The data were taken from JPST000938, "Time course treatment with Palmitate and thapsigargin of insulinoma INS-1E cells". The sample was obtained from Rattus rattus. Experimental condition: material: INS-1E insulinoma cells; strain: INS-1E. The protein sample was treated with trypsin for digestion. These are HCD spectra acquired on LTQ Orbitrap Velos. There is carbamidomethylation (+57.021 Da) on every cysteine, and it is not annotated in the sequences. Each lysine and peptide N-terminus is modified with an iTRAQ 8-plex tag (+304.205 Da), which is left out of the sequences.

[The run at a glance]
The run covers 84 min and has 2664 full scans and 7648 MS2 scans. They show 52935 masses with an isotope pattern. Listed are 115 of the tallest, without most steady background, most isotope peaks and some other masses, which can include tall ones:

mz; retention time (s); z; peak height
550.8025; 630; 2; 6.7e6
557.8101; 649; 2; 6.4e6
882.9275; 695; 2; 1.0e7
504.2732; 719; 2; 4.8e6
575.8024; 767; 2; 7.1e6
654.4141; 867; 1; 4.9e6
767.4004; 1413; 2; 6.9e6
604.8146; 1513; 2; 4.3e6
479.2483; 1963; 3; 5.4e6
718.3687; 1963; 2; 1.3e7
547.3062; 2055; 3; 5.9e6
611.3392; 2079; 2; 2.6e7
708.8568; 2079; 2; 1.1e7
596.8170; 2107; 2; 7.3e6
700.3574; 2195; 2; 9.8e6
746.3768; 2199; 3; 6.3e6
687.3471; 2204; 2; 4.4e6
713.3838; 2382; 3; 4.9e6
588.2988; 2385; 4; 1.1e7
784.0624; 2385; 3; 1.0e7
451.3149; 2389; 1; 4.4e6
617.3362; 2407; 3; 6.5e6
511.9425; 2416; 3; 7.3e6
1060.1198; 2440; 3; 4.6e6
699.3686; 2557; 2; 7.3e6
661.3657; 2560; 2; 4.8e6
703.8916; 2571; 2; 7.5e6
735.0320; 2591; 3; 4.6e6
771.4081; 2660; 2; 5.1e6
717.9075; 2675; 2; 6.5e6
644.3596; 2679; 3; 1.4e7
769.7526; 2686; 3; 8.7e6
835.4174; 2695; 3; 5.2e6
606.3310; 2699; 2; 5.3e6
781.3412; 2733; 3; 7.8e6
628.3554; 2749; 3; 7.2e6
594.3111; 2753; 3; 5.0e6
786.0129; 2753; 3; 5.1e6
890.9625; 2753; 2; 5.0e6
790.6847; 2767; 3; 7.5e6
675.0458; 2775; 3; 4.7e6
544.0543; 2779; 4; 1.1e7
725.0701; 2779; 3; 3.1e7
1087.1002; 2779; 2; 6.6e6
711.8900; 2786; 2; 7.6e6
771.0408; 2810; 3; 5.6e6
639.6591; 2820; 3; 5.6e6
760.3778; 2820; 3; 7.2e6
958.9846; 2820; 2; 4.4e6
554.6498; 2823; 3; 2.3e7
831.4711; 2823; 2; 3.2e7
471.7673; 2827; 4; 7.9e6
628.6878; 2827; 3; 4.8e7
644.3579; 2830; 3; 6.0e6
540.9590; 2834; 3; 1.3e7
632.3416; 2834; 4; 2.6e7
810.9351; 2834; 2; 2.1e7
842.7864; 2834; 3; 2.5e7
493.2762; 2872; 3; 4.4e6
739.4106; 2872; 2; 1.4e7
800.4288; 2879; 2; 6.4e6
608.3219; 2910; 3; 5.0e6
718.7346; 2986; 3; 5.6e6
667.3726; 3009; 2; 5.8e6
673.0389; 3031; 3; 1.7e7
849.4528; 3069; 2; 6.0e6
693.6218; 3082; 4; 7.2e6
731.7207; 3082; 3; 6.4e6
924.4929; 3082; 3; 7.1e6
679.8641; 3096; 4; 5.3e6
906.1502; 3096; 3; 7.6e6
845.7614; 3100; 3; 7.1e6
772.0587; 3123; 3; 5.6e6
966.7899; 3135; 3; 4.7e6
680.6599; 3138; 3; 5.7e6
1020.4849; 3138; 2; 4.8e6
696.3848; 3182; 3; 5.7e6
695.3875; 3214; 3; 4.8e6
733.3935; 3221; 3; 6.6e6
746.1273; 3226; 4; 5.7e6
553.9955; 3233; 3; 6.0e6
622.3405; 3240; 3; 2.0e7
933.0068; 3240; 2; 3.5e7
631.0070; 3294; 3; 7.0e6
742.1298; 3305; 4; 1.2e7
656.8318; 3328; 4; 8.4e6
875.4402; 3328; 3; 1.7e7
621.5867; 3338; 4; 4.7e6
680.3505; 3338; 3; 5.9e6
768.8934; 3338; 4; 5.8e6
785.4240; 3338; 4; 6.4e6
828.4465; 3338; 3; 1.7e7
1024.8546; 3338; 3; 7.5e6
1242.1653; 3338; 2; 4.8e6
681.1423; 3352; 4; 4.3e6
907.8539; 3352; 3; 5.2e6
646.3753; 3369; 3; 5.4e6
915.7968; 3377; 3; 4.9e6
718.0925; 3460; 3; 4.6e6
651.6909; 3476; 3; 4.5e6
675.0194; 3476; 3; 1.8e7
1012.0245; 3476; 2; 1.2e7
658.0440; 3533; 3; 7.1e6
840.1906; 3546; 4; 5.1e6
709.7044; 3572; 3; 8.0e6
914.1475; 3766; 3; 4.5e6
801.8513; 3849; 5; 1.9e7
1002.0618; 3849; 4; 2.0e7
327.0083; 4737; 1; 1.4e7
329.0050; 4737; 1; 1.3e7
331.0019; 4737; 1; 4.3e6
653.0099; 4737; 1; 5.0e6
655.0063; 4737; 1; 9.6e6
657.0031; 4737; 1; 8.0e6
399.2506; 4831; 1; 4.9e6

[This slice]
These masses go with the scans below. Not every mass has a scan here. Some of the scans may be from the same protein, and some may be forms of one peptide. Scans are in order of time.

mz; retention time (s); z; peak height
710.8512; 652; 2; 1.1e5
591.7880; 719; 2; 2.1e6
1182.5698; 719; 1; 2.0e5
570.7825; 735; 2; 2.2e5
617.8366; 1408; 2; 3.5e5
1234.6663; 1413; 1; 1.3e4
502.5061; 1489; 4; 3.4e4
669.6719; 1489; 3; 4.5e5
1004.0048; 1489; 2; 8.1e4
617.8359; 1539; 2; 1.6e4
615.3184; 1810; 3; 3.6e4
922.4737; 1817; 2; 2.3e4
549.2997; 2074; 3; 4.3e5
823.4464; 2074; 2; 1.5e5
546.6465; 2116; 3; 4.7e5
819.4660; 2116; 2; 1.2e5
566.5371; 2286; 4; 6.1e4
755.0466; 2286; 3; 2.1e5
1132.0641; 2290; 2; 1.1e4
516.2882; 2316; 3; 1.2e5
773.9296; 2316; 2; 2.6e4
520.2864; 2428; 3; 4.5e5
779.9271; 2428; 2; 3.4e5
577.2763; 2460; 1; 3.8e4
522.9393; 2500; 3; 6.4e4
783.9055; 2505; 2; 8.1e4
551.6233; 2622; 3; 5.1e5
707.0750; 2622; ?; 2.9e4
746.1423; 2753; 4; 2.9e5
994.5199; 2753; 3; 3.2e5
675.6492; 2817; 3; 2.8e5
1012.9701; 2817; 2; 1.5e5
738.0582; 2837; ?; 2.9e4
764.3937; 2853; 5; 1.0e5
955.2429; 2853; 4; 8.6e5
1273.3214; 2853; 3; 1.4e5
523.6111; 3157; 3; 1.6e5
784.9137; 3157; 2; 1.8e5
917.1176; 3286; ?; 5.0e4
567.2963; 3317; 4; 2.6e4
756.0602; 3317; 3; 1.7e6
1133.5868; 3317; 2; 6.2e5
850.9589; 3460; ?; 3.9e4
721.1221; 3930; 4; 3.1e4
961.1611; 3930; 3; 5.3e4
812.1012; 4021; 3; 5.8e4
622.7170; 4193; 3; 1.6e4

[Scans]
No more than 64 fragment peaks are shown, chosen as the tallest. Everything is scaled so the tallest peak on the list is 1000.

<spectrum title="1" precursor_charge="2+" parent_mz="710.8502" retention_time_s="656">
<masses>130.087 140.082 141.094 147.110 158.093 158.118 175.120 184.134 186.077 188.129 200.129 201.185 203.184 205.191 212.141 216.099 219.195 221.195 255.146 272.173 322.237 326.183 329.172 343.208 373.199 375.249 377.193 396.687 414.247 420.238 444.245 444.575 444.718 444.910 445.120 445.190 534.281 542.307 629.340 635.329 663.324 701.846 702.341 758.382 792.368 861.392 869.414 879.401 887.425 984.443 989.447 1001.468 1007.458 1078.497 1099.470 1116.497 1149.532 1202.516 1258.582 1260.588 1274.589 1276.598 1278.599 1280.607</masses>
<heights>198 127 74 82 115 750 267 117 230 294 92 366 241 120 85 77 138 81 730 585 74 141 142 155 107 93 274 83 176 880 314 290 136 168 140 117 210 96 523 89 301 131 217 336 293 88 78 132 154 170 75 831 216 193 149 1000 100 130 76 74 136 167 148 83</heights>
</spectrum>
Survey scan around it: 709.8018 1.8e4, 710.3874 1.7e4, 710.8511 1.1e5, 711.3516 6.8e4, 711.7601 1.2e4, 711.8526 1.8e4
Annotation: 158.093 (y(1)-NH3+); 175.120 (y(1)+); 216.099 (SQ internal); 255.146 (y(2)-NH3+); 272.173 (y(2)+); 326.183 (y(3)-NH3+); 343.208 (y(3)+); 414.247 (y(4)+); 420.238 (b(1)+); 534.281 (b(2)+); 542.307 (y(5)+); 629.340 (y(6)+); 635.329 (a(3)+); 663.324 (b(3)+); 701.846 (parent-H2O++); 702.341 (parent-NH3++); 758.382 (y(7)+); 792.368 (b(4)+); 861.392 (b(5)-H2O+); 869.414 (y(8)-H2O+); 879.401 (b(5)+); 887.425 (y(8)+); 984.443 (y(9)-NH3+); 989.447 (b(6)-H2O+); 1001.468 (y(9)+); 1007.458 (b(6)+); 1078.497 (b(7)+); 1149.532 (b(8)+)
Proposed sequence: DNEESQAAPR, 99%
Source protein: Tudor domain-containing protein 3 (Tdrd3, A0A8I6A6B7, Rattus norvegicus)

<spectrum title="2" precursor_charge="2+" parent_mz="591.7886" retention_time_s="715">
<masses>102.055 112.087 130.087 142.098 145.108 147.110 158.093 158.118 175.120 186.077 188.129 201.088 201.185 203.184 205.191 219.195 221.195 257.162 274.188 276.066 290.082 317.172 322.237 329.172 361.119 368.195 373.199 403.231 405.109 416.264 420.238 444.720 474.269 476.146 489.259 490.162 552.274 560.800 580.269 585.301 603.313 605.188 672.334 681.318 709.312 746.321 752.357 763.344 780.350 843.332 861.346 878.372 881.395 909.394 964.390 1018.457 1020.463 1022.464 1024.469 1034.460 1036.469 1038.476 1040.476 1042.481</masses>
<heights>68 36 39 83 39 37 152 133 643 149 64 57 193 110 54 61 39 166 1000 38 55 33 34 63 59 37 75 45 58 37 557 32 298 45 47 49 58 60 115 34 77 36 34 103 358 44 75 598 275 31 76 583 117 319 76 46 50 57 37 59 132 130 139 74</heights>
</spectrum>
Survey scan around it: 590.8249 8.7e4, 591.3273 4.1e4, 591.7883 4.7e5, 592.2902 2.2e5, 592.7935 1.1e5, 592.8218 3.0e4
Annotation: 102.055 (imm. E); 112.087 (imm. R-NH3); 158.093 (y(1)-NH3+); 175.120 (y(1)+); 201.088 (EA internal); 257.162 (y(2)-NH3+); 274.188 (y(2)+); 290.082 (CE internal); 361.119 (CEA internal); 403.231 (y(3)+); 420.238 (b(1)+); 474.269 (y(4)+); 490.162 (CEAE internal); 552.274 (a(2)+); 580.269 (b(2)+); 585.301 (y(5)-H2O+); 603.313 (y(5)+); 681.318 (a(3)+); 709.312 (b(3)+); 746.321 (y(6)-NH3+); 752.357 (a(4)+); 763.344 (y(6)+); 780.350 (b(4)+); 881.395 (a(5)+); 909.394 (b(5)+)
Proposed sequence: DCEAEVR, 99%
Source protein: Protein phosphatase 2 scaffold subunit A alpha (Ppp2r1a, A0ABK0M661, Rattus norvegicus)

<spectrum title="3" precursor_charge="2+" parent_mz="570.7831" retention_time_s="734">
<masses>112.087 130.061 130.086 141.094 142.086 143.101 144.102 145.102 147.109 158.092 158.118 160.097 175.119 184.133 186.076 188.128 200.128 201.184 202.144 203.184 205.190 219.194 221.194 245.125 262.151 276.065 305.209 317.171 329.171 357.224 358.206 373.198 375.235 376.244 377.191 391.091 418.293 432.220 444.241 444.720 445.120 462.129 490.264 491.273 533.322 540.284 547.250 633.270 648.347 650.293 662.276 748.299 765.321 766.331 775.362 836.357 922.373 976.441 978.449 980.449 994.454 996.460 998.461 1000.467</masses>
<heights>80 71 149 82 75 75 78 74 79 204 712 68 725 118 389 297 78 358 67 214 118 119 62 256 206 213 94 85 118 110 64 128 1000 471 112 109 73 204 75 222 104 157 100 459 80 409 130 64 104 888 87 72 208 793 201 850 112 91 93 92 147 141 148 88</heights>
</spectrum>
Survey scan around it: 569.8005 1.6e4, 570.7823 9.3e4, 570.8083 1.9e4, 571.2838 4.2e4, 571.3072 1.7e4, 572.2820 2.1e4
Annotation: 112.087 (imm. R-NH3); 158.092 (y(1)-NH3+); 175.119 (y(1)+); 245.125 (y(2)-NH3+); 262.151 (y(2)+); 276.065 (DC internal); 305.209 (intact tag); 357.224 (y(3)-H2O+); 358.206 (y(3)-NH3+); 375.235 (y(3)+); 376.244 (b(1)+); 391.091 (DCD internal); 490.264 (y(4)+); 491.273 (b(2)+); 633.270 (y(5)-NH3+); 650.293 (y(5)+); 765.321 (y(6)+); 766.331 (b(4)+)
Proposed sequence: ADCDISR, 99%
Source protein: Myosin phosphatase Rho-interacting protein (Mprip, Q9ERE6, Rattus norvegicus)

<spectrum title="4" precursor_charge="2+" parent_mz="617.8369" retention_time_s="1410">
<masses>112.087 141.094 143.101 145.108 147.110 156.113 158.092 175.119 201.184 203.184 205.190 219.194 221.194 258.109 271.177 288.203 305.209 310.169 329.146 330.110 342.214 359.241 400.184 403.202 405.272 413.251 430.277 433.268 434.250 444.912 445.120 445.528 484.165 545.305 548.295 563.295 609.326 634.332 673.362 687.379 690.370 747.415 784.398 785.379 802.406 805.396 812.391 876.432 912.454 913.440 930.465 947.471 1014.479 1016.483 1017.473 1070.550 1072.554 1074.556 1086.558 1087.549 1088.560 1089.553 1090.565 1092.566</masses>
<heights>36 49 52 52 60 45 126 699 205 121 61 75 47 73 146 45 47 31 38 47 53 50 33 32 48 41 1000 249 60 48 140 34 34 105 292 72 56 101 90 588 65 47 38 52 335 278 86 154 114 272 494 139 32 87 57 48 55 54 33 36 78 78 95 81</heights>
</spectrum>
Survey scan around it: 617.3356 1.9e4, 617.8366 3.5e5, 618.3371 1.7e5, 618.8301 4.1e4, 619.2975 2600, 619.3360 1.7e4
Annotation: 112.087 (imm. R-NH3); 158.092 (y(1)-NH3+); 175.119 (y(1)+); 258.109 (DAA internal); 271.177 (y(2)-NH3+); 288.203 (y(2)+); 305.209 (intact tag); 329.146 (AADA internal); 342.214 (y(3)-NH3+); 359.241 (y(3)+); 405.272 (a(1)+); 413.251 (y(4)-NH3+); 430.277 (y(4)+); 433.268 (b(1)+); 545.305 (y(5)+); 548.295 (b(2)+); 609.326 (parent-NH3++); 687.379 (y(7)+); 690.370 (b(4)+); 784.398 (y(8)-H2O+); 785.379 (y(8)-NH3+); 802.406 (y(8)+); 805.396 (b(5)+); 876.432 (b(6)+); 947.471 (b(7)+)
Proposed sequence: QDAADAALR, 99%
Source protein: Double-stranded RNA-specific adenosine deaminase (Adar, P55266, Rattus norvegicus)

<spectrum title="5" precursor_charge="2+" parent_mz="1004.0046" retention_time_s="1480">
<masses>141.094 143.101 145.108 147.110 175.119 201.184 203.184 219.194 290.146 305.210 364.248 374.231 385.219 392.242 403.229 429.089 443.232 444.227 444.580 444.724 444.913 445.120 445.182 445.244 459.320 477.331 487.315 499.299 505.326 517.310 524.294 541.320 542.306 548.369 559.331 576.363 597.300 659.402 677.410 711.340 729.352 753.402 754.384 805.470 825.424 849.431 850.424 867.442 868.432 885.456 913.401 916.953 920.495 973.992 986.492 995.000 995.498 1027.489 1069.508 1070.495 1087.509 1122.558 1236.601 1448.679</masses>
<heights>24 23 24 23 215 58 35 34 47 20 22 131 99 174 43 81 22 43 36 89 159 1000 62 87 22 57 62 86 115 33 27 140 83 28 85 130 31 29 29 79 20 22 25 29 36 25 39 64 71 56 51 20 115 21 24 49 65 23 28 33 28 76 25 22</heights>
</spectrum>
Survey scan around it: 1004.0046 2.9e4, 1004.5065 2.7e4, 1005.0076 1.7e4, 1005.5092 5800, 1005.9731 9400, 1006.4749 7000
Annotation: 175.119 (y(1)+); 290.146 (y(2)+); 305.210 (intact tag); 364.248 (a(1)+); 385.219 (DLR internal); 392.242 (b(1)+); 443.232 (y(7)++); 477.331 (a(2)+); 487.315 (b(2)-H2O+); 505.326 (b(2)+); 541.320 (y(4)-H2O+); 542.306 (y(4)-NH3+); 548.369 (a(3)+); 559.331 (y(4)+); 576.363 (b(3)+); 597.300 (PDLRD internal); 659.402 (b(4)-H2O+); 677.410 (b(4)+); 753.402 (y(6)-H2O+); 754.384 (y(6)-NH3+); 805.470 (b(5)+); 850.424 (b(13)-H2O++); 867.442 (y(7)-H2O+); 868.432 (y(7)-NH3+); 885.456 (y(7)+); 916.953 (b(14)++); 920.495 (b(6)+); 995.000 (parent-H2O++); 995.498 (parent-NH3++); 1069.508 (y(9)-H2O+); 1070.495 (y(9)-NH3+); 1087.509 (y(9)+); 1122.558 (b(8)+); 1236.601 (b(9)+); 1448.679 (b(11)+)
Proposed sequence: SLATQDSDNPDLRDR, 99%
Source protein: AP-1 complex subunit beta-1 (Ap1b1, P52303, Rattus norvegicus) (or a close relative)

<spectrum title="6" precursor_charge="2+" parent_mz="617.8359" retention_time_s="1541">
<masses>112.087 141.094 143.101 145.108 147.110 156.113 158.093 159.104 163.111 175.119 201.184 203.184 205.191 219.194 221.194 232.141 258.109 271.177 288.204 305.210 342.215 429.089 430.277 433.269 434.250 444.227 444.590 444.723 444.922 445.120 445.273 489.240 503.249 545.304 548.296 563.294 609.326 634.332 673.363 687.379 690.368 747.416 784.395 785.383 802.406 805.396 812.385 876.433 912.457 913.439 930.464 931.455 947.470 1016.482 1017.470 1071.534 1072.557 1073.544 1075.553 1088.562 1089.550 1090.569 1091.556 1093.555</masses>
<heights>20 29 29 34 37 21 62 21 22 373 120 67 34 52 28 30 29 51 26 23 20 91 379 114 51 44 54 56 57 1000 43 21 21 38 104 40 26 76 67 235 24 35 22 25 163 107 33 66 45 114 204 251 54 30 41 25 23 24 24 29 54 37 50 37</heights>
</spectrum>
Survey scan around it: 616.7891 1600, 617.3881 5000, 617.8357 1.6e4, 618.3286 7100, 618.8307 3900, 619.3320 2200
The same precursor as scan 4, but 2 min later. Shared peaks include scan 4's b(6)+, b(7)+, y(1)+, y(2)+, y(4)+, y(5)+, y(7)+ and y(8)+.
Annotation: 112.087 (imm. R-NH3); 158.093 (y(1)-NH3+); 175.119 (y(1)+); 258.109 (DAA internal); 271.177 (y(2)-NH3+); 288.204 (y(2)+); 305.210 (intact tag); 342.215 (y(3)-NH3+); 430.277 (y(4)+); 433.269 (b(1)+); 545.304 (y(5)+); 548.296 (b(2)+); 609.326 (parent-NH3++); 687.379 (y(7)+); 690.368 (b(4)+); 784.395 (y(8)-H2O+); 785.383 (y(8)-NH3+); 802.406 (y(8)+); 805.396 (b(5)+); 876.433 (b(6)+); 947.470 (b(7)+)
Proposed sequence: QDAADAALR, 99%
Source protein: Double-stranded RNA-specific adenosine deaminase (Adar, P55266, Rattus norvegicus)

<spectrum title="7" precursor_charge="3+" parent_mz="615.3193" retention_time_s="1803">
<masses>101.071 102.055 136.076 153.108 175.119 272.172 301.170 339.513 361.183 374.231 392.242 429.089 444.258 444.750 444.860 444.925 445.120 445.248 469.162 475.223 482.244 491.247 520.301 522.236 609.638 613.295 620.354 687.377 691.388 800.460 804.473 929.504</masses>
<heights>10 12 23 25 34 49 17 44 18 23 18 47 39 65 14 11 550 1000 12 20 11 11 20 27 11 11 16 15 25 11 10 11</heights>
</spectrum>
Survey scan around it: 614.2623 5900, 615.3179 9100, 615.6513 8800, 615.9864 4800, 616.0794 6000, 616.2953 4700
Annotation: 101.071 (imm. Q); 102.055 (imm. E); 175.119 (y(1)+); 272.172 (y(2)+); 392.242 (b(1)+); 609.638 (parent-NH3+++); 613.295 (y(5)+); 620.354 (b(3)+); 691.388 (b(4)+); 804.473 (b(5)+)
Proposed sequence: SEVALNGQQPEDPR, 90%
Source protein: Similar to human chromosome 6 open reading frame 132 (C9h6orf132, A0A8I6A9H1, Rattus norvegicus)

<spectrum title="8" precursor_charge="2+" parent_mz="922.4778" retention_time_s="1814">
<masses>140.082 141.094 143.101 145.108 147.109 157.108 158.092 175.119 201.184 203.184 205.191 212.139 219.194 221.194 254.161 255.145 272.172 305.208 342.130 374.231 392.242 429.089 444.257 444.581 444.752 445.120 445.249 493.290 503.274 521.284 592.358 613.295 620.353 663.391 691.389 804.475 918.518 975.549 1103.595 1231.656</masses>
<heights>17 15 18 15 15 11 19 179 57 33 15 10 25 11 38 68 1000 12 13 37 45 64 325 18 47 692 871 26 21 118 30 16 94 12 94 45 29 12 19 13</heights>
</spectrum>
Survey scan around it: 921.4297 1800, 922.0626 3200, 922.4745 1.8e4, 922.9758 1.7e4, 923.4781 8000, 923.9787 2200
Same neutral mass as scan 7, in a different charge state and at about the same time. The peaks in common include scan 7's b(1)+, b(3)+, b(4)+, b(5)+, y(1)+, y(2)+ and y(5)+.
Annotation: 157.108 (y(1)-H2O+); 158.092 (y(1)-NH3+); 175.119 (y(1)+); 254.161 (y(2)-H2O+); 255.145 (y(2)-NH3+); 272.172 (y(2)+); 305.208 (intact tag); 342.130 (PED internal); 392.242 (b(1)+); 493.290 (a(2)+); 503.274 (b(2)-H2O+); 521.284 (b(2)+); 592.358 (a(3)+); 613.295 (y(5)+); 620.353 (b(3)+); 663.391 (a(4)+); 691.389 (b(4)+); 804.475 (b(5)+); 918.518 (b(6)+); 975.549 (b(7)+); 1103.595 (b(8)+); 1231.656 (b(9)+)
Proposed sequence: SEVALNGQQPEDPR, 99%
Source protein: Similar to human chromosome 6 open reading frame 132 (C9h6orf132, A0A8I6A9H1, Rattus norvegicus)

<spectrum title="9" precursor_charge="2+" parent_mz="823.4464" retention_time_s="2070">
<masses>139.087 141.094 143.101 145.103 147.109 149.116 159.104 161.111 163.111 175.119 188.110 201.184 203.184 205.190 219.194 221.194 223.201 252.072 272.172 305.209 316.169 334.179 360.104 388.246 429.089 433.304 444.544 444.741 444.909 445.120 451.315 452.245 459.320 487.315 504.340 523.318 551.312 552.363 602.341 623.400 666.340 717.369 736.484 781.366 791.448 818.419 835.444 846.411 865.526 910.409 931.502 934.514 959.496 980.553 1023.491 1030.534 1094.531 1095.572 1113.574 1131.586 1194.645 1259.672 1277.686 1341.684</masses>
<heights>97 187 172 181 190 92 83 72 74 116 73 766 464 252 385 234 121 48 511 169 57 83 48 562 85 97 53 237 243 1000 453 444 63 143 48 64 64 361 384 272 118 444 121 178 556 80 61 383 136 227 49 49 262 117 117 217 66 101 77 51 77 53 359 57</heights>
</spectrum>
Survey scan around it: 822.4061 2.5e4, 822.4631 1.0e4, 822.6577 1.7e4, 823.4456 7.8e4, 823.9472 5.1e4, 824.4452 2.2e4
Annotation: 305.209 (intact tag); 360.104 (DDE internal); 433.304 (y(1)-H2O+); 451.315 (y(1)+); 452.245 (b(1)+); 487.315 (b(2)-CH4SO+); 523.318 (a(2)+); 551.312 (b(2)+); 552.363 (y(2)+); 602.341 (b(3)-CH4SO+); 623.400 (y(3)+); 666.340 (b(3)+); 717.369 (b(4)-CH4SO+); 736.484 (y(4)+); 781.366 (b(4)+); 791.448 (parent-CH4SO++); 846.411 (b(5)-CH4SO+); 865.526 (y(5)+); 910.409 (b(5)+); 959.496 (b(6)-CH4SO+); 980.553 (y(6)+); 1023.491 (b(6)+); 1030.534 (b(7)-CH4SO+); 1094.531 (b(7)+); 1095.572 (y(7)+); 1131.586 (b(8)-CH4SO+); 1194.645 (y(8)+)
Proposed sequence: M[+15.9949]VDDELATK, 99%
Source protein: Ac1164 (Pdhx, Q7TQ85, Rattus norvegicus)

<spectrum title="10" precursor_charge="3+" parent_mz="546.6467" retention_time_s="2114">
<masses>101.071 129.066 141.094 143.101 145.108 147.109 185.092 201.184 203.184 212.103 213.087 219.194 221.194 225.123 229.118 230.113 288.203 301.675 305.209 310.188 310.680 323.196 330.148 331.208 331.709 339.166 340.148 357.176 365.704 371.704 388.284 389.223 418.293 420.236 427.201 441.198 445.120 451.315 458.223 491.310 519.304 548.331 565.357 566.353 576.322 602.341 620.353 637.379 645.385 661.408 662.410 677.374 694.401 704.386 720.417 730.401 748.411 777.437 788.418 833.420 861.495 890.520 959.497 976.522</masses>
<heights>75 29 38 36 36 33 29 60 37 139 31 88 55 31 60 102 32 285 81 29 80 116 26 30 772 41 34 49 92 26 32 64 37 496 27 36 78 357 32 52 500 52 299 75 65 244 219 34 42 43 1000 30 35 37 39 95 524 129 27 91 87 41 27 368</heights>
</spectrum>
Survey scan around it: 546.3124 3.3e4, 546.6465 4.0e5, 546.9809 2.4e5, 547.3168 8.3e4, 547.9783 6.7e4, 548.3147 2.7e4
Annotation: 101.071 (imm. Q); 185.092 (DP-CO internal); 212.103 (PN internal); 213.087 (DP internal); 229.118 (LD internal); 230.113 (TQ internal); 305.209 (intact tag); 323.196 (y(3)-NH3++); 331.709 (y(3)++); 357.176 (QLD internal); 389.223 (y(4)++); 420.236 (b(1)+); 451.315 (y(1)+); 458.223 (TQLD internal); 491.310 (a(2)+); 519.304 (b(2)+); 548.331 (y(2)-NH3+); 565.357 (y(2)+); 566.353 (y(2)+ 13C); 602.341 (b(3)-H2O+); 620.353 (b(3)+); 645.385 (y(3)-NH3+); 662.410 (y(3)+); 720.417 (a(4)+); 730.401 (b(4)-H2O+); 748.411 (b(4)+); 777.437 (y(4)+); 861.495 (b(5)+); 890.520 (y(5)+); 959.497 (b(6)-NH3+); 976.522 (b(6)+)
Proposed sequence: DVTQLDPNK, 99%
Source protein: FAS-associated factor 1 (Faf1, Q924K2, Rattus norvegicus)

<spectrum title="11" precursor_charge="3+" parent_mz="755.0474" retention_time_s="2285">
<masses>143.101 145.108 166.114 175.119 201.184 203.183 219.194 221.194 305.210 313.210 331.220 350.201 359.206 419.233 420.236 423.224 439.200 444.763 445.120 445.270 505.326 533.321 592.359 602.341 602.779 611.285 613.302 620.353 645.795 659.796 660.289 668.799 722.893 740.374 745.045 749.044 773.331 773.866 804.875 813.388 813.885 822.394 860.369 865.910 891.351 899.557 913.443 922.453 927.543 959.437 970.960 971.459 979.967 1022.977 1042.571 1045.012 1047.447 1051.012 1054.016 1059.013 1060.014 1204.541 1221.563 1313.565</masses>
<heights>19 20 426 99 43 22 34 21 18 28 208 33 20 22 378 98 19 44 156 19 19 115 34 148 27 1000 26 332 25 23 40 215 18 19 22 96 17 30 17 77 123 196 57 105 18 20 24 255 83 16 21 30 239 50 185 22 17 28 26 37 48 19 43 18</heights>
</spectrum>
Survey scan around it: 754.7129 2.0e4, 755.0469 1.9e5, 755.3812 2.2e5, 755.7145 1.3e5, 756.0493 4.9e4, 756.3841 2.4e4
Annotation: 166.114 (y(2)++); 175.119 (y(1)+); 305.210 (intact tag); 313.210 (y(2)-H2O+); 331.220 (y(2)+); 420.236 (b(1)+); 423.224 (PPLN[+0.9840] internal); 439.200 (y(7)++); 505.326 (a(2)+); 533.321 (b(2)+); 592.359 (a(3)+); 602.341 (b(3)-H2O+); 611.285 (y(11)++); 613.302 (y(5)-NH3+); 620.353 (b(3)+); 659.796 (y(12)-H2O++); 660.289 (y(12)-NH3++); 668.799 (y(12)++); 749.044 (parent-H2O+++); 773.331 (y(6)-NH3+); 773.866 (y(14)++); 813.388 (y(15)-H2O++); 813.885 (y(15)-NH3++); 822.394 (y(15)++); 860.369 (y(7)-NH3+); 865.910 (y(16)++); 899.557 (a(6)+); 913.443 (y(17)-H2O++); 922.453 (y(17)++); 927.543 (b(6)+); 959.437 (y(8)-NH3+); 1042.571 (b(7)+); 1045.012 (b(17)++); 1204.541 (y(11)-NH3+); 1221.563 (y(11)+)
Proposed sequence: DLSPPLN[+0.9840]GSTVSCSPDRR, 99%
Source protein: Microtubule-associated protein 1A (Map1a, P34926, Rattus norvegicus)

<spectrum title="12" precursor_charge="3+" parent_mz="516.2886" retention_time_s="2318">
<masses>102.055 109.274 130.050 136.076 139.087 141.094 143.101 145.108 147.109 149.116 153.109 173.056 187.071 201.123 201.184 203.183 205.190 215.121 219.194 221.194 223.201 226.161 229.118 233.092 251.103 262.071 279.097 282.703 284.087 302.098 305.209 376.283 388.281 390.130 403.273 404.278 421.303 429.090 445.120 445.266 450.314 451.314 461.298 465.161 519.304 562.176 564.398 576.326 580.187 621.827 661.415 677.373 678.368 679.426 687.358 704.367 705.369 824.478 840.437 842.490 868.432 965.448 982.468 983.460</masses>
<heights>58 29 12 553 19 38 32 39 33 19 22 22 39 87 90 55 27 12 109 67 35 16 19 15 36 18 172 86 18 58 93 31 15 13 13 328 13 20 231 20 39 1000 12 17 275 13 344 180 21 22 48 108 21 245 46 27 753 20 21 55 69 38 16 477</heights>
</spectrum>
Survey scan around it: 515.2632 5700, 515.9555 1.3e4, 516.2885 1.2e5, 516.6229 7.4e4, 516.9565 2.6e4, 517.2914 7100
Annotation: 102.055 (imm. E); 136.076 (imm. Y); 173.056 (DG internal); 187.071 (GE internal); 201.123 (DL-CO internal); 226.161 (y(1)++); 229.118 (DL internal); 251.103 (YD-CO internal); 279.097 (YD internal); 282.703 (y(2)++); 284.087 (DGE-H2O internal); 302.098 (DGE internal); 305.209 (intact tag); 376.283 (a(1)+); 404.278 (b(1)+); 451.314 (y(1)+); 465.161 (DGEY internal); 519.304 (b(2)+); 564.398 (y(2)+); 576.326 (b(3)+); 661.415 (y(3)-H2O+); 677.373 (a(4)+); 678.368 (a(4)+ 13C); 679.426 (y(3)+); 687.358 (b(4)-H2O+); 705.369 (b(4)+); 824.478 (y(4)-H2O+); 840.437 (a(5)+); 842.490 (y(4)+); 868.432 (b(5)+); 965.448 (b(6)-H2O+); 983.460 (b(6)+)
Proposed sequence: VDGEYDLK, 99%
Source protein: Vacuolar protein sorting-associated protein 33B (Vps33b, Q63616, Rattus norvegicus)

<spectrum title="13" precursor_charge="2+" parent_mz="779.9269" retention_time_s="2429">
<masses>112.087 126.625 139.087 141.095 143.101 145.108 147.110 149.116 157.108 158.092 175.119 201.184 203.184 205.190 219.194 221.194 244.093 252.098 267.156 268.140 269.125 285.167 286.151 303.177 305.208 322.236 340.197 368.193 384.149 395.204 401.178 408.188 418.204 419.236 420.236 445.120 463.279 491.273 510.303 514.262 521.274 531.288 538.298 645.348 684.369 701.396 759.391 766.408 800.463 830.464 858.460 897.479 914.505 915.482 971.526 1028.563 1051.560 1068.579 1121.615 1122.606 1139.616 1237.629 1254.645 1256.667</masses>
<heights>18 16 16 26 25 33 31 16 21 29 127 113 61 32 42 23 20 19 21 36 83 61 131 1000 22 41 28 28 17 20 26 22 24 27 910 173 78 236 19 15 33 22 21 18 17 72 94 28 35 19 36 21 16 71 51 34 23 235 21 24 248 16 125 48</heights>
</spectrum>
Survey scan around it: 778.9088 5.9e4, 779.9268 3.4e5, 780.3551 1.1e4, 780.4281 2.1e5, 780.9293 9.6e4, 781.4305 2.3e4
Annotation: 112.087 (imm. R-NH3); 157.108 (y(1)-H2O+); 158.092 (y(1)-NH3+); 175.119 (y(1)+); 244.093 (DQ internal); 269.125 (PGN internal); 285.167 (y(2)-H2O+); 286.151 (y(2)-NH3+); 303.177 (y(2)+); 305.208 (intact tag); 368.193 (PGNV internal); 401.178 (y(3)-NH3+); 418.204 (y(3)+); 420.236 (b(1)+); 463.279 (a(2)+); 491.273 (b(2)+); 514.262 (y(4)-NH3+); 531.288 (y(4)+); 538.298 (PGNVGL internal); 645.348 (b(4)+); 684.369 (y(6)-NH3+); 701.396 (y(6)+); 759.391 (b(5)+); 800.463 (y(7)+); 830.464 (a(6)+); 858.460 (b(6)+); 897.479 (b(7)-H2O+); 914.505 (y(8)+); 915.482 (b(7)+); 971.526 (y(9)+); 1028.563 (b(8)+); 1051.560 (y(10)-NH3+); 1068.579 (y(10)+); 1121.615 (y(11)-H2O+); 1122.606 (y(11)-H2O+ 13C); 1139.616 (y(11)+); 1256.667 (b(10)+)
Proposed sequence: DAPGNVGLLDQR, 99%
Source protein: Carboxylic ester hydrolase (Ache, A0A9K3Y822, Rattus norvegicus)

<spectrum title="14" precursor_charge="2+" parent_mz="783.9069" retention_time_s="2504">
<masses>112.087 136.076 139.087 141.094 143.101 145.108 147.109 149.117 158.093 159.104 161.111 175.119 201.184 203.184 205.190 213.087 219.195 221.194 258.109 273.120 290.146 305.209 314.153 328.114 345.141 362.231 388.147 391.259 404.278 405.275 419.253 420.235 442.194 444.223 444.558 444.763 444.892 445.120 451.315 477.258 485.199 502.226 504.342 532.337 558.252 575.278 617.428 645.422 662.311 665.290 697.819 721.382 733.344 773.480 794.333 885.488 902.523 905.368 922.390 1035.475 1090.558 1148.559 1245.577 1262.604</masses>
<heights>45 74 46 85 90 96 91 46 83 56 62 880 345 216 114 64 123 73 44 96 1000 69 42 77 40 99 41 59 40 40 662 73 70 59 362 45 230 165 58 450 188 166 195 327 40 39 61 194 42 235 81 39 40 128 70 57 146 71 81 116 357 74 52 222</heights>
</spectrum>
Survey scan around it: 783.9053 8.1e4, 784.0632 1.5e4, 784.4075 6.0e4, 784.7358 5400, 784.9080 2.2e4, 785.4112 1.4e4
Annotation: 112.087 (imm. R-NH3); 158.093 (y(1)-NH3+); 175.119 (y(1)+); 273.120 (y(2)-NH3+); 290.146 (y(2)+); 305.209 (intact tag); 362.231 (b(1)+); 477.258 (b(2)+); 558.252 (y(5)-NH3+); 575.278 (y(5)+); 662.311 (y(6)+); 721.382 (b(4)+); 733.344 (y(7)+); 1090.558 (y(10)+)
Proposed sequence: GDPFLASPTSDR, 99%
Source protein: Voltage-gated inwardly rectifying potassium channel KCNH2 (Kcnh2, O08962, Rattus norvegicus)

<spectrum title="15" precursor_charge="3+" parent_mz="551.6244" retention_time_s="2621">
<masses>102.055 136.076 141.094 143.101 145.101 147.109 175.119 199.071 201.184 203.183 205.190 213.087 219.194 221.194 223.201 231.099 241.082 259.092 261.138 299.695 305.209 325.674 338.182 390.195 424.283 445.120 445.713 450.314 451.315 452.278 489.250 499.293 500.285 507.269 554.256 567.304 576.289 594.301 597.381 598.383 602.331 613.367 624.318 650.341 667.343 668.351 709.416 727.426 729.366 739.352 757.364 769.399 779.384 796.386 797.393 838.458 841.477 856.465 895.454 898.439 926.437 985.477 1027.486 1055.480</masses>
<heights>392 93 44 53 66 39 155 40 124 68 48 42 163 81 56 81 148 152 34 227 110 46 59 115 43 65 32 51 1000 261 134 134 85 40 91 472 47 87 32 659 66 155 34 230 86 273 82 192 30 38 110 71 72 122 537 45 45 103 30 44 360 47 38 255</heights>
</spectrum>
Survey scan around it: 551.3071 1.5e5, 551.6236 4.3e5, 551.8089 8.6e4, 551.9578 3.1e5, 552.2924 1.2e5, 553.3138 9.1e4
Annotation: 102.055 (imm. E); 213.087 (TE-H2O internal); 231.099 (TE internal); 241.082 (EE-H2O internal); 259.092 (EE internal); 299.695 (y(2)++); 305.209 (intact tag); 424.283 (a(1)+); 451.315 (y(1)+); 452.278 (b(1)+); 567.304 (b(2)+); 598.383 (y(2)+); 650.341 (b(3)-H2O+); 668.351 (b(3)+); 709.416 (y(3)-H2O+); 727.426 (y(3)+); 769.399 (a(4)+); 779.384 (b(4)-H2O+); 797.393 (b(4)+); 838.458 (y(4)-H2O+); 856.465 (y(4)+); 898.439 (a(5)+); 926.437 (b(5)+); 1027.486 (a(6)+); 1055.480 (b(6)+)
Proposed sequence: FDTEEEFK, 99%
Source protein: Arginine--tRNA ligase, cytoplasmic (Rars1, P40329, Rattus norvegicus)

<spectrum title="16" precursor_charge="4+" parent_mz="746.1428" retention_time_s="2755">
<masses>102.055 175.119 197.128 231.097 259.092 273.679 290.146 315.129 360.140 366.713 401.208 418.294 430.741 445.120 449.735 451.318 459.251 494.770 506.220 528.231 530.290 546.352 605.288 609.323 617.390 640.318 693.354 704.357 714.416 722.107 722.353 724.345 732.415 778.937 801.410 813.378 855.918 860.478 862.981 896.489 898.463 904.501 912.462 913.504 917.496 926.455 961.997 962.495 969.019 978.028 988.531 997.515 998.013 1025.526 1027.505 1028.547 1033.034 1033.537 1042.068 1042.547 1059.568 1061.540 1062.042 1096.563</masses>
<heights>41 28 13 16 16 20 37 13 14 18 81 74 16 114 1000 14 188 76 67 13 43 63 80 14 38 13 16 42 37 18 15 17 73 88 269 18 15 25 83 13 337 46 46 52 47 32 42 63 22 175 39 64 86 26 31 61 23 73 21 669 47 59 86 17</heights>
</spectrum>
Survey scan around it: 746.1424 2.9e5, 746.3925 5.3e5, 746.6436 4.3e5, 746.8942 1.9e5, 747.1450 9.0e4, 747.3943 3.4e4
Annotation: 102.055 (imm. E); 175.119 (y(1)+); 197.128 (PV internal); 231.097 (TE internal); 259.092 (EE internal); 290.146 (y(2)+); 315.129 (QAD internal); 360.140 (TEE internal); 401.208 (y(7)++); 418.294 (b(1)+); 449.735 (y(8)++); 506.220 (y(4)+); 528.231 (PATEE internal); 546.352 (b(2)+); 605.288 (y(5)+); 609.323 (PPVVSE internal); 617.390 (b(3)+); 704.357 (y(6)+); 714.416 (b(11)++); 732.415 (b(4)+); 778.937 (b(12)++); 801.410 (y(7)+); 855.918 (y(15)++); 860.478 (b(5)+); 862.981 (b(14)++); 898.463 (y(8)+); 904.501 (b(15)-H2O++); 912.462 (y(16)++); 913.504 (b(15)++); 917.496 (b(6)+); 961.997 (y(17)++); 962.495 (y(17)++ 13C); 969.019 (b(16)-H2O++); 978.028 (b(16)++); 988.531 (b(7)+); 997.515 (y(18)++); 998.013 (y(18)++ 13C); 1027.505 (y(9)+); 1033.034 (y(19)++); 1033.537 (b(17)-H2O++); 1042.547 (b(17)++); 1059.568 (b(8)+); 1061.540 (y(20)++); 1062.042 (y(20)++ 13C)
Proposed sequence: LQADQGAAVLREPATEEPPVVSEDR, 99%
Source protein: Phosphatidylinositol 4-kinase type 2-beta (Pi4k2b, Q5XIL2, Rattus norvegicus)

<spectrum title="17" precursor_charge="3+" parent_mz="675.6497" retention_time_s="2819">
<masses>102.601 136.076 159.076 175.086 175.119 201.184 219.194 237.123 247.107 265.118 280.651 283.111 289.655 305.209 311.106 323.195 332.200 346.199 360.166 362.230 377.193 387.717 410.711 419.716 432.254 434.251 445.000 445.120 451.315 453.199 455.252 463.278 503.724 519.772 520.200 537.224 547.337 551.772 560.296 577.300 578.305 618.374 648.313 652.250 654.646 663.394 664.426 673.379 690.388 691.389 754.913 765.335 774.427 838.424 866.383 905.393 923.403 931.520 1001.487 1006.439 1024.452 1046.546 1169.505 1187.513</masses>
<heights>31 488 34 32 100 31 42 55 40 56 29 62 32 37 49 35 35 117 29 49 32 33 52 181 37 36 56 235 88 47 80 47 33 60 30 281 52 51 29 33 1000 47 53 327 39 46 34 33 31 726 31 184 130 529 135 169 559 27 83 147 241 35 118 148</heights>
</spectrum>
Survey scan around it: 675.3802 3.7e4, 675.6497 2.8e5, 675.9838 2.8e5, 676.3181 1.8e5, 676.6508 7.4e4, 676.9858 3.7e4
Annotation: 136.076 (imm. Y); 159.076 (TG internal); 175.119 (y(1)+); 237.123 (YT-CO internal); 247.107 (YT-H2O internal); 265.118 (YT internal); 283.111 (M[+15.9949]Y-CO internal); 305.209 (intact tag); 311.106 (M[+15.9949]Y internal); 360.166 (y(2)-NH3+); 362.230 (b(1)+); 377.193 (y(2)+); 453.199 (y(7)-H2O++); 463.278 (b(2)+); 503.724 (y(8)-H2O++); 520.200 (y(3)-NH3+); 537.224 (y(3)+); 560.296 (b(3)-H2O+); 578.305 (b(3)+); 652.250 (y(4)+); 663.394 (a(4)+); 673.379 (b(4)-H2O+); 691.389 (b(4)+); 765.335 (y(5)+); 774.427 (b(5)-CH4SO+); 838.424 (b(5)+); 866.383 (y(6)+); 905.393 (y(7)-H2O+); 923.403 (y(7)+); 1001.487 (b(6)+); 1006.439 (y(8)-H2O+); 1024.452 (y(8)+); 1169.505 (y(9)-H2O+); 1187.513 (y(9)+)
Proposed sequence: GTDIM[+15.9949]YTGTLDCW[+15.9949]R, 90%
Source protein: ADP/ATP translocase 2 (Slc25a5, Q09073, Rattus norvegicus)

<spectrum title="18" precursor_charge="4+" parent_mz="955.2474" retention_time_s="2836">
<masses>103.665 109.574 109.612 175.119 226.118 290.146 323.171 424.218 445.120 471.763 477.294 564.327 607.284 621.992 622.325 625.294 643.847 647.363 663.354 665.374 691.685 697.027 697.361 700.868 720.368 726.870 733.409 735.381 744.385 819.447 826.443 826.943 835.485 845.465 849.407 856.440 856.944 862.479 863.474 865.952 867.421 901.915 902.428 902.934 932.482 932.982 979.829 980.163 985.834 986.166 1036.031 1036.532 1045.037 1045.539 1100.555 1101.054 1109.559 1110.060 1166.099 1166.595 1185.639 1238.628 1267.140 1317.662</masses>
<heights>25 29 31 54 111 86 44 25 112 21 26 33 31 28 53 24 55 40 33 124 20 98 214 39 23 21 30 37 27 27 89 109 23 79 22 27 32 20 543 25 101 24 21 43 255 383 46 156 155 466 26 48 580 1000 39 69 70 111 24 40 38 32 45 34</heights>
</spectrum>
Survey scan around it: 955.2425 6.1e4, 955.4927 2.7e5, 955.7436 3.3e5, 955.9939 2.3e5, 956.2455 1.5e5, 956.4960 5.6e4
Annotation: 175.119 (y(1)+); 226.118 (PQ internal); 290.146 (y(2)+); 323.171 (PPQ internal); 424.218 (TPPQ internal); 477.294 (b(2)+); 564.327 (b(3)+); 621.992 (y(17)+++); 622.325 (PTPPQT internal); 647.363 (b(4)-H2O+); 665.374 (b(4)+); 697.027 (y(19)+++); 697.361 (y(19)+++ 13C); 733.409 (y(13)++); 826.443 (y(15)++); 826.943 (y(15)++ 13C); 835.485 (a(6)+); 845.465 (b(6)-H2O+); 863.474 (b(6)+); 932.482 (y(17)++); 932.982 (y(17)++ 13C); 985.834 (y(28)+++); 986.166 (y(28)+++ 13C); 1036.031 (y(19)-H2O++); 1036.532 (y(19)-NH3++); 1045.037 (y(19)++); 1045.539 (y(19)++ 13C); 1100.555 (y(20)-H2O++); 1101.054 (y(20)-NH3++); 1109.559 (y(20)++); 1110.060 (y(20)++ 13C); 1166.099 (y(21)++); 1166.595 (y(21)++ 13C); 1185.639 (b(9)+)
Proposed sequence: TASTPTPPQTGGSLEPQPN[+0.9840]GESPQVAVIIRPDDR, 90%
Source protein: Eukaryotic translation initiation factor 4 gamma 1 (Eif4g1, D3ZU13, Rattus norvegicus)

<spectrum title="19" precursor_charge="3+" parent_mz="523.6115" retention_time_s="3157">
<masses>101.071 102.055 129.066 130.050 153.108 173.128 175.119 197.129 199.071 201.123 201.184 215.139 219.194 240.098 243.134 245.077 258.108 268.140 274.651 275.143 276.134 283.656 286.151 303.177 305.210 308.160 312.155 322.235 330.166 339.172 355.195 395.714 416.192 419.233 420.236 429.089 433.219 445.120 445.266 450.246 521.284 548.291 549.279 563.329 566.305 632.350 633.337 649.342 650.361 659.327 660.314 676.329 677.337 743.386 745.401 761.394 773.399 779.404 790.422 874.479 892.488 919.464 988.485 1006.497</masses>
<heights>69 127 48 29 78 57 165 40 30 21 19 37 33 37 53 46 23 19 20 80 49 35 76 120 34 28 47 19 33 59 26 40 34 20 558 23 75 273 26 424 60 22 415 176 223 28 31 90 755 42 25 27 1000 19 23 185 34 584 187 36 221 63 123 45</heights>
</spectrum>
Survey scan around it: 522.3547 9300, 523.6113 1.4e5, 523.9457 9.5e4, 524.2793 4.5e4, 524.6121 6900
Annotation: 101.071 (imm. Q); 102.055 (imm. E); 173.128 (SL-CO internal); 175.119 (y(1)+); 201.123 (SL internal); 215.139 (LE-CO internal); 240.098 (EQ-H2O internal); 243.134 (LE internal); 258.108 (EQ internal); 276.134 (FQ internal); 286.151 (y(2)-NH3+); 303.177 (y(2)+); 305.210 (intact tag); 312.155 (LES-H2O internal); 330.166 (LES internal); 420.236 (b(1)+); 433.219 (y(3)-NH3+); 450.246 (y(3)+); 521.284 (a(2)+); 549.279 (b(2)+); 563.329 (y(4)+); 632.350 (y(5)-H2O+); 633.337 (y(5)-NH3+); 649.342 (a(3)+); 650.361 (y(5)+); 659.327 (b(3)-H2O+); 660.314 (b(3)-NH3+); 677.337 (b(3)+); 761.394 (y(6)-H2O+); 773.399 (b(4)-NH3+); 779.404 (y(6)+); 790.422 (b(4)+); 874.479 (y(7)-H2O+); 892.488 (y(7)+); 919.464 (b(5)+); 988.485 (b(6)-H2O+); 1006.497 (b(6)+)
Proposed sequence: DEQLESLFQR, 99%
Source protein: Eukaryotic translation initiation factor 2 subunit 1 (Eif2s1, P68101, Rattus norvegicus)

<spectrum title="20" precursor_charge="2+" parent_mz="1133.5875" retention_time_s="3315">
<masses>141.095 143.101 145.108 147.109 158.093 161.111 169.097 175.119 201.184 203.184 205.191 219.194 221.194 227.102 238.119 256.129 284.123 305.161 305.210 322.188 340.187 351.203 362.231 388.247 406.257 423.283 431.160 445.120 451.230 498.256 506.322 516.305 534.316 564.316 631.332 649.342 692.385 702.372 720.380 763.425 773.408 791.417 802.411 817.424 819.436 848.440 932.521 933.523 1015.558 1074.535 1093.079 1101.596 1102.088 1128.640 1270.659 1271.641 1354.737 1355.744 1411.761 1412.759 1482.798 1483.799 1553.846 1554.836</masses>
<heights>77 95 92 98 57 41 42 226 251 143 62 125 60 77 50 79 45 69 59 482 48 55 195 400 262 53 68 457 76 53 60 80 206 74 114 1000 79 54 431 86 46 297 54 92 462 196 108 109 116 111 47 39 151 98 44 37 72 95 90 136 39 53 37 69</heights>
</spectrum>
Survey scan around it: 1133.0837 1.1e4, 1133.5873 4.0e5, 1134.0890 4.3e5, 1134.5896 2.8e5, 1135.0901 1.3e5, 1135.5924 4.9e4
Annotation: 158.093 (y(1)-NH3+); 169.097 (PA internal); 175.119 (y(1)+); 227.102 (PE internal); 238.119 (PAS-H2O internal); 256.129 (PAS internal); 284.123 (GPE internal); 305.161 (y(2)-NH3+); 305.210 (intact tag); 322.188 (y(2)+); 340.187 (PEL internal); 406.257 (b(1)+); 451.230 (y(3)+); 498.256 (PASIE internal); 506.322 (a(2)+); 516.305 (b(2)-H2O+); 534.316 (b(2)+); 564.316 (y(4)+); 631.332 (b(3)-H2O+); 649.342 (b(3)+); 692.385 (a(4)+); 702.372 (b(4)-H2O+); 720.380 (b(4)+); 763.425 (a(5)+); 773.408 (b(5)-H2O+); 791.417 (b(5)+); 802.411 (y(7)-NH3+); 819.436 (y(7)+); 848.440 (b(6)+); 932.521 (y(8)+); 933.523 (y(8)+ 13C); 1015.558 (y(9)-CH4SO+); 1074.535 (b(8)+); 1101.596 (parent-CH4SO++); 1128.640 (y(10)-CH4SO+); 1270.659 (b(10)-CH4SO+); 1271.641 (b(10)-CH4SO+ 13C); 1354.737 (y(12)-CH4SO+); 1355.744 (y(12)-CH4SO+ 13C); 1411.761 (y(13)-CH4SO+); 1412.759 (y(13)-CH4SO+ 13C); 1482.798 (y(14)-CH4SO+); 1483.799 (y(14)-CH4SO+ 13C); 1553.846 (y(15)-CH4SO+); 1554.836 (y(15)-CH4SO+ 13C)
Proposed sequence: TQDAAGPELM[+15.9949]LPASIEFR, 99%
Source protein: Afadin (Afdn, O35889, Rattus norvegicus)

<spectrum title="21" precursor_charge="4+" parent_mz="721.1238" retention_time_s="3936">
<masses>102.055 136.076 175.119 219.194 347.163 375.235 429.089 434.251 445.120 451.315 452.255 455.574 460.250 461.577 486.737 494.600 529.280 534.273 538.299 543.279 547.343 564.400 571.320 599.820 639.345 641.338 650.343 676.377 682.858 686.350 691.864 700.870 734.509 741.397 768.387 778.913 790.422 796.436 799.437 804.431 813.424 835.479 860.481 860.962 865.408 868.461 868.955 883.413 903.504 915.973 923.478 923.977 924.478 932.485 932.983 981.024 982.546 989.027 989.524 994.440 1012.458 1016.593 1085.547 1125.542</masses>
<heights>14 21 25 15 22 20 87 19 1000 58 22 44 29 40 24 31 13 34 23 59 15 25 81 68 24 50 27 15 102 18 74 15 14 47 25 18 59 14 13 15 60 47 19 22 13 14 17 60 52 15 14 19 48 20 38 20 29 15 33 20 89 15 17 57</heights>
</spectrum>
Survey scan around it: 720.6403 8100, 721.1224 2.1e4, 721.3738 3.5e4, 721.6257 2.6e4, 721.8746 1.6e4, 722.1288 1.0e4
Annotation: 102.055 (imm. E); 136.076 (imm. Y); 175.119 (y(1)+); 375.235 (y(3)+); 486.737 (b(6)++); 534.273 (b(7)-H2O++); 538.299 (y(4)+); 543.279 (b(7)++); 599.820 (b(8)++); 639.345 (y(5)+); 641.338 (b(9)-H2O++); 650.343 (b(9)++); 700.870 (b(10)++); 768.387 (y(6)+); 778.913 (b(12)++); 813.424 (b(13)-H2O++); 865.408 (y(7)-H2O+); 883.413 (y(7)+); 994.440 (y(8)-H2O+); 1012.458 (y(8)+); 1085.547 (b(7)+); 1125.542 (y(9)+)
Proposed sequence: HNVDDSLLTTVGSLLEDETYTVR, 99%
Source protein: Receptor-type tyrosine-protein phosphatase S (Ptprs, Q64605, Rattus norvegicus)

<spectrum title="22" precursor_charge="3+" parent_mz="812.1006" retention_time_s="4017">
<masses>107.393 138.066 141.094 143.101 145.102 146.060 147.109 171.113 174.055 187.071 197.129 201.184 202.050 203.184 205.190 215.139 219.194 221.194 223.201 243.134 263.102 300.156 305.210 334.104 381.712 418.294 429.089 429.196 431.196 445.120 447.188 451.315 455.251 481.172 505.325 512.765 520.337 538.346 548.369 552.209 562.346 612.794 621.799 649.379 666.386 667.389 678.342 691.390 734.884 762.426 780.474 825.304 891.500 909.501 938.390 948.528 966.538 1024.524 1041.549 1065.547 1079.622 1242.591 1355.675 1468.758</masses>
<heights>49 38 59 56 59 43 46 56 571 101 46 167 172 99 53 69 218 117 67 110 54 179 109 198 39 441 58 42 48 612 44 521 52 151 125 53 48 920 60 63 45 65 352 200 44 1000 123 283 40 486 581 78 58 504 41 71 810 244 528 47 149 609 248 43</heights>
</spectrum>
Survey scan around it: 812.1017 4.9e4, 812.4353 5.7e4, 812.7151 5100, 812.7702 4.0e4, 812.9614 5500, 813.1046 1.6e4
Annotation: 171.113 (LG internal); 187.071 (GE internal); 215.139 (EI-CO internal); 243.134 (EI internal); 263.102 (FD internal); 300.156 (LGE internal); 305.210 (intact tag); 334.104 (DW[+31.9898] internal); 418.294 (b(1)+); 429.196 (GEIE internal); 447.188 (DW[+31.9898]L internal); 451.315 (y(1)+); 481.172 (FDW[+31.9898] internal); 505.325 (b(2)+); 520.337 (y(2)-H2O+); 538.346 (y(2)+); 552.209 (AFDW[+31.9898] internal); 562.346 (b(3)+); 649.379 (y(3)-H2O+); 667.389 (y(3)+); 691.390 (b(4)+); 762.426 (b(5)+); 780.474 (y(4)+); 909.501 (b(6)+); 948.528 (y(6)-H2O+); 966.538 (y(6)+); 1024.524 (b(7)+); 1079.622 (y(7)+); 1242.591 (b(8)+); 1355.675 (b(9)+); 1468.758 (b(10)+)
Proposed sequence: LSGEAFDW[+31.9898]LLGEIESK, 90%
Source protein: DNA-directed RNA polymerase subunit (Polr2a, D4A5A6, Rattus norvegicus)

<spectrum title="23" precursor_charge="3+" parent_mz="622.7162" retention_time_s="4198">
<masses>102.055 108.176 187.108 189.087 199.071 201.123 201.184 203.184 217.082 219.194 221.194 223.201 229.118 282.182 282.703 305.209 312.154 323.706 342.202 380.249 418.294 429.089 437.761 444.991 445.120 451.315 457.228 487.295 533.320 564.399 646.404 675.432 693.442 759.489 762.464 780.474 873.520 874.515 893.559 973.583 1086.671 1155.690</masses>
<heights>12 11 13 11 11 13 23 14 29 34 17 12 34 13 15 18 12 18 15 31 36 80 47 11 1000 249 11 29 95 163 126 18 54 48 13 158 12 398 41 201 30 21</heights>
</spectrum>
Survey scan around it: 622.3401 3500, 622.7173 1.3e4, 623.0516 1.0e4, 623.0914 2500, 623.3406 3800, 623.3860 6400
Annotation: 102.055 (imm. E); 189.087 (SE-CO internal); 199.071 (SE-H2O internal); 201.123 (LS internal); 217.082 (SE internal); 229.118 (DI internal); 282.703 (y(2)++); 305.209 (intact tag); 342.202 (DIL internal); 418.294 (b(1)+); 451.315 (y(1)+); 457.228 (DILD internal); 533.320 (b(2)+); 564.399 (y(2)+); 646.404 (b(3)+); 675.432 (y(3)-H2O+); 693.442 (y(3)+); 759.489 (b(4)+); 762.464 (y(4)-H2O+); 780.474 (y(4)+); 874.515 (b(5)+); 893.559 (y(5)+); 973.583 (b(6)+); 1086.671 (b(7)+); 1155.690 (b(8)-H2O+)
Proposed sequence: LDILDVLSEIK, 99%
Source protein: Adenylosuccinate synthetase (Adss1, A0A8I6G9X7, Rattus norvegicus)

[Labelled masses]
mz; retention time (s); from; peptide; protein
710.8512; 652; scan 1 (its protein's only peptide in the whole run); DNEESQAAPR; Tdrd3 (rests on one peptide)
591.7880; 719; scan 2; DCEAEVR; Ppp2r1a
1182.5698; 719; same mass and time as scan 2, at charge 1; DCEAEVR; Ppp2r1a
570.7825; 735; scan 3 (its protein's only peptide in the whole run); ADCDISR; Mprip (rests on one peptide)
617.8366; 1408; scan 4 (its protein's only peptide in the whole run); QDAADAALR; Adar (rests on one peptide)
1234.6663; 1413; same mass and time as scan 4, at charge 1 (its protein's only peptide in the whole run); QDAADAALR; Adar (rests on one peptide)
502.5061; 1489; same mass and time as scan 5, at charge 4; SLATQDSDNPDLRDR; Ap1b1 (or a close relative)
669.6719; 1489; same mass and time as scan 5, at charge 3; SLATQDSDNPDLRDR; Ap1b1 (or a close relative)
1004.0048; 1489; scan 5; SLATQDSDNPDLRDR; Ap1b1 (or a close relative)
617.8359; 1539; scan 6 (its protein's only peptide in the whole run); QDAADAALR; Adar (rests on one peptide)
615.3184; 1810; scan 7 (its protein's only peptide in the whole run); SEVALNGQQPEDPR; C9h6orf132 (rests on one peptide)
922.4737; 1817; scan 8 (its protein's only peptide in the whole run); SEVALNGQQPEDPR; C9h6orf132 (rests on one peptide)
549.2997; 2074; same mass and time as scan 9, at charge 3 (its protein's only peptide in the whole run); M[+15.9949]VDDELATK; Pdhx (rests on one peptide)
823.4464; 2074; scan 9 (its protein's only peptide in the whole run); M[+15.9949]VDDELATK; Pdhx (rests on one peptide)
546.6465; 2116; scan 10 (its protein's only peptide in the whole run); DVTQLDPNK; Faf1 (rests on one peptide)
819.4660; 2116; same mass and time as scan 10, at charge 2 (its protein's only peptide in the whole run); DVTQLDPNK; Faf1 (rests on one peptide)
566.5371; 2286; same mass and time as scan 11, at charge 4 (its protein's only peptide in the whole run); DLSPPLN[+0.9840]GSTVSCSPDRR; Map1a (rests on one peptide)
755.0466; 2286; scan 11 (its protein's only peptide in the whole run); DLSPPLN[+0.9840]GSTVSCSPDRR; Map1a (rests on one peptide)
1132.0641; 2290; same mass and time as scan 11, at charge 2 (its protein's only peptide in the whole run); DLSPPLN[+0.9840]GSTVSCSPDRR; Map1a (rests on one peptide)
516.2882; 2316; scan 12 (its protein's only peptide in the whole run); VDGEYDLK; Vps33b (rests on one peptide)
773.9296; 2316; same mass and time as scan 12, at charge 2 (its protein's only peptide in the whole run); VDGEYDLK; Vps33b (rests on one peptide)
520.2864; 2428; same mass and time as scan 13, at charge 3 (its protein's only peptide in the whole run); DAPGNVGLLDQR; Ache (rests on one peptide)
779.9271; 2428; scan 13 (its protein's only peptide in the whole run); DAPGNVGLLDQR; Ache (rests on one peptide)
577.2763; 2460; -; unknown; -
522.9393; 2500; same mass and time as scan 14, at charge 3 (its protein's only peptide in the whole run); GDPFLASPTSDR; Kcnh2 (rests on one peptide)
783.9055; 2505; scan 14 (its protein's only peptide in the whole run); GDPFLASPTSDR; Kcnh2 (rests on one peptide)
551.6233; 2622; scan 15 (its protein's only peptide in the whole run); FDTEEEFK; Rars1 (rests on one peptide)
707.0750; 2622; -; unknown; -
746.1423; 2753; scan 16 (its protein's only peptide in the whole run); LQADQGAAVLREPATEEPPVVSEDR; Pi4k2b (rests on one peptide)
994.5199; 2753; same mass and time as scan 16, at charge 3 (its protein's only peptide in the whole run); LQADQGAAVLREPATEEPPVVSEDR; Pi4k2b (rests on one peptide)
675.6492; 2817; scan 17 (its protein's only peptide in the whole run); GTDIM[+15.9949]YTGTLDCW[+15.9949]R; Slc25a5 (rests on one peptide)
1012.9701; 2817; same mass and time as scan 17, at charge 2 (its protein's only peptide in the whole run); GTDIM[+15.9949]YTGTLDCW[+15.9949]R; Slc25a5 (rests on one peptide)
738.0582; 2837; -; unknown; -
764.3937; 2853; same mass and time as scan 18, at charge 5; TASTPTPPQTGGSLEPQPN[+0.9840]GESPQVAVIIRPDDR; Eif4g1
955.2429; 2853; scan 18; TASTPTPPQTGGSLEPQPN[+0.9840]GESPQVAVIIRPDDR; Eif4g1
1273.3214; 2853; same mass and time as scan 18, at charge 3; TASTPTPPQTGGSLEPQPN[+0.9840]GESPQVAVIIRPDDR; Eif4g1
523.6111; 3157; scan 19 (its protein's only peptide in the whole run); DEQLESLFQR; Eif2s1 (rests on one peptide)
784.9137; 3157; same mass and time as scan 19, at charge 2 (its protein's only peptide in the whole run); DEQLESLFQR; Eif2s1 (rests on one peptide)
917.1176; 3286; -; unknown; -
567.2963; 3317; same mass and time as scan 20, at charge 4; TQDAAGPELM[+15.9949]LPASIEFR; Afdn
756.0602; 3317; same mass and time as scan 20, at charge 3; TQDAAGPELM[+15.9949]LPASIEFR; Afdn
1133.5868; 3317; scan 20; TQDAAGPELM[+15.9949]LPASIEFR; Afdn
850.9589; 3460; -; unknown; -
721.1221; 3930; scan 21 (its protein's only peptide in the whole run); HNVDDSLLTTVGSLLEDETYTVR; Ptprs (rests on one peptide)
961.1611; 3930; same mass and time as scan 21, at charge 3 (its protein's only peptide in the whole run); HNVDDSLLTTVGSLLEDETYTVR; Ptprs (rests on one peptide)
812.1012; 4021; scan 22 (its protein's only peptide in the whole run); LSGEAFDW[+31.9898]LLGEIESK; Polr2a (rests on one peptide)
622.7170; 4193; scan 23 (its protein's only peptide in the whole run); LDILDVLSEIK; Adss1 (rests on one peptide)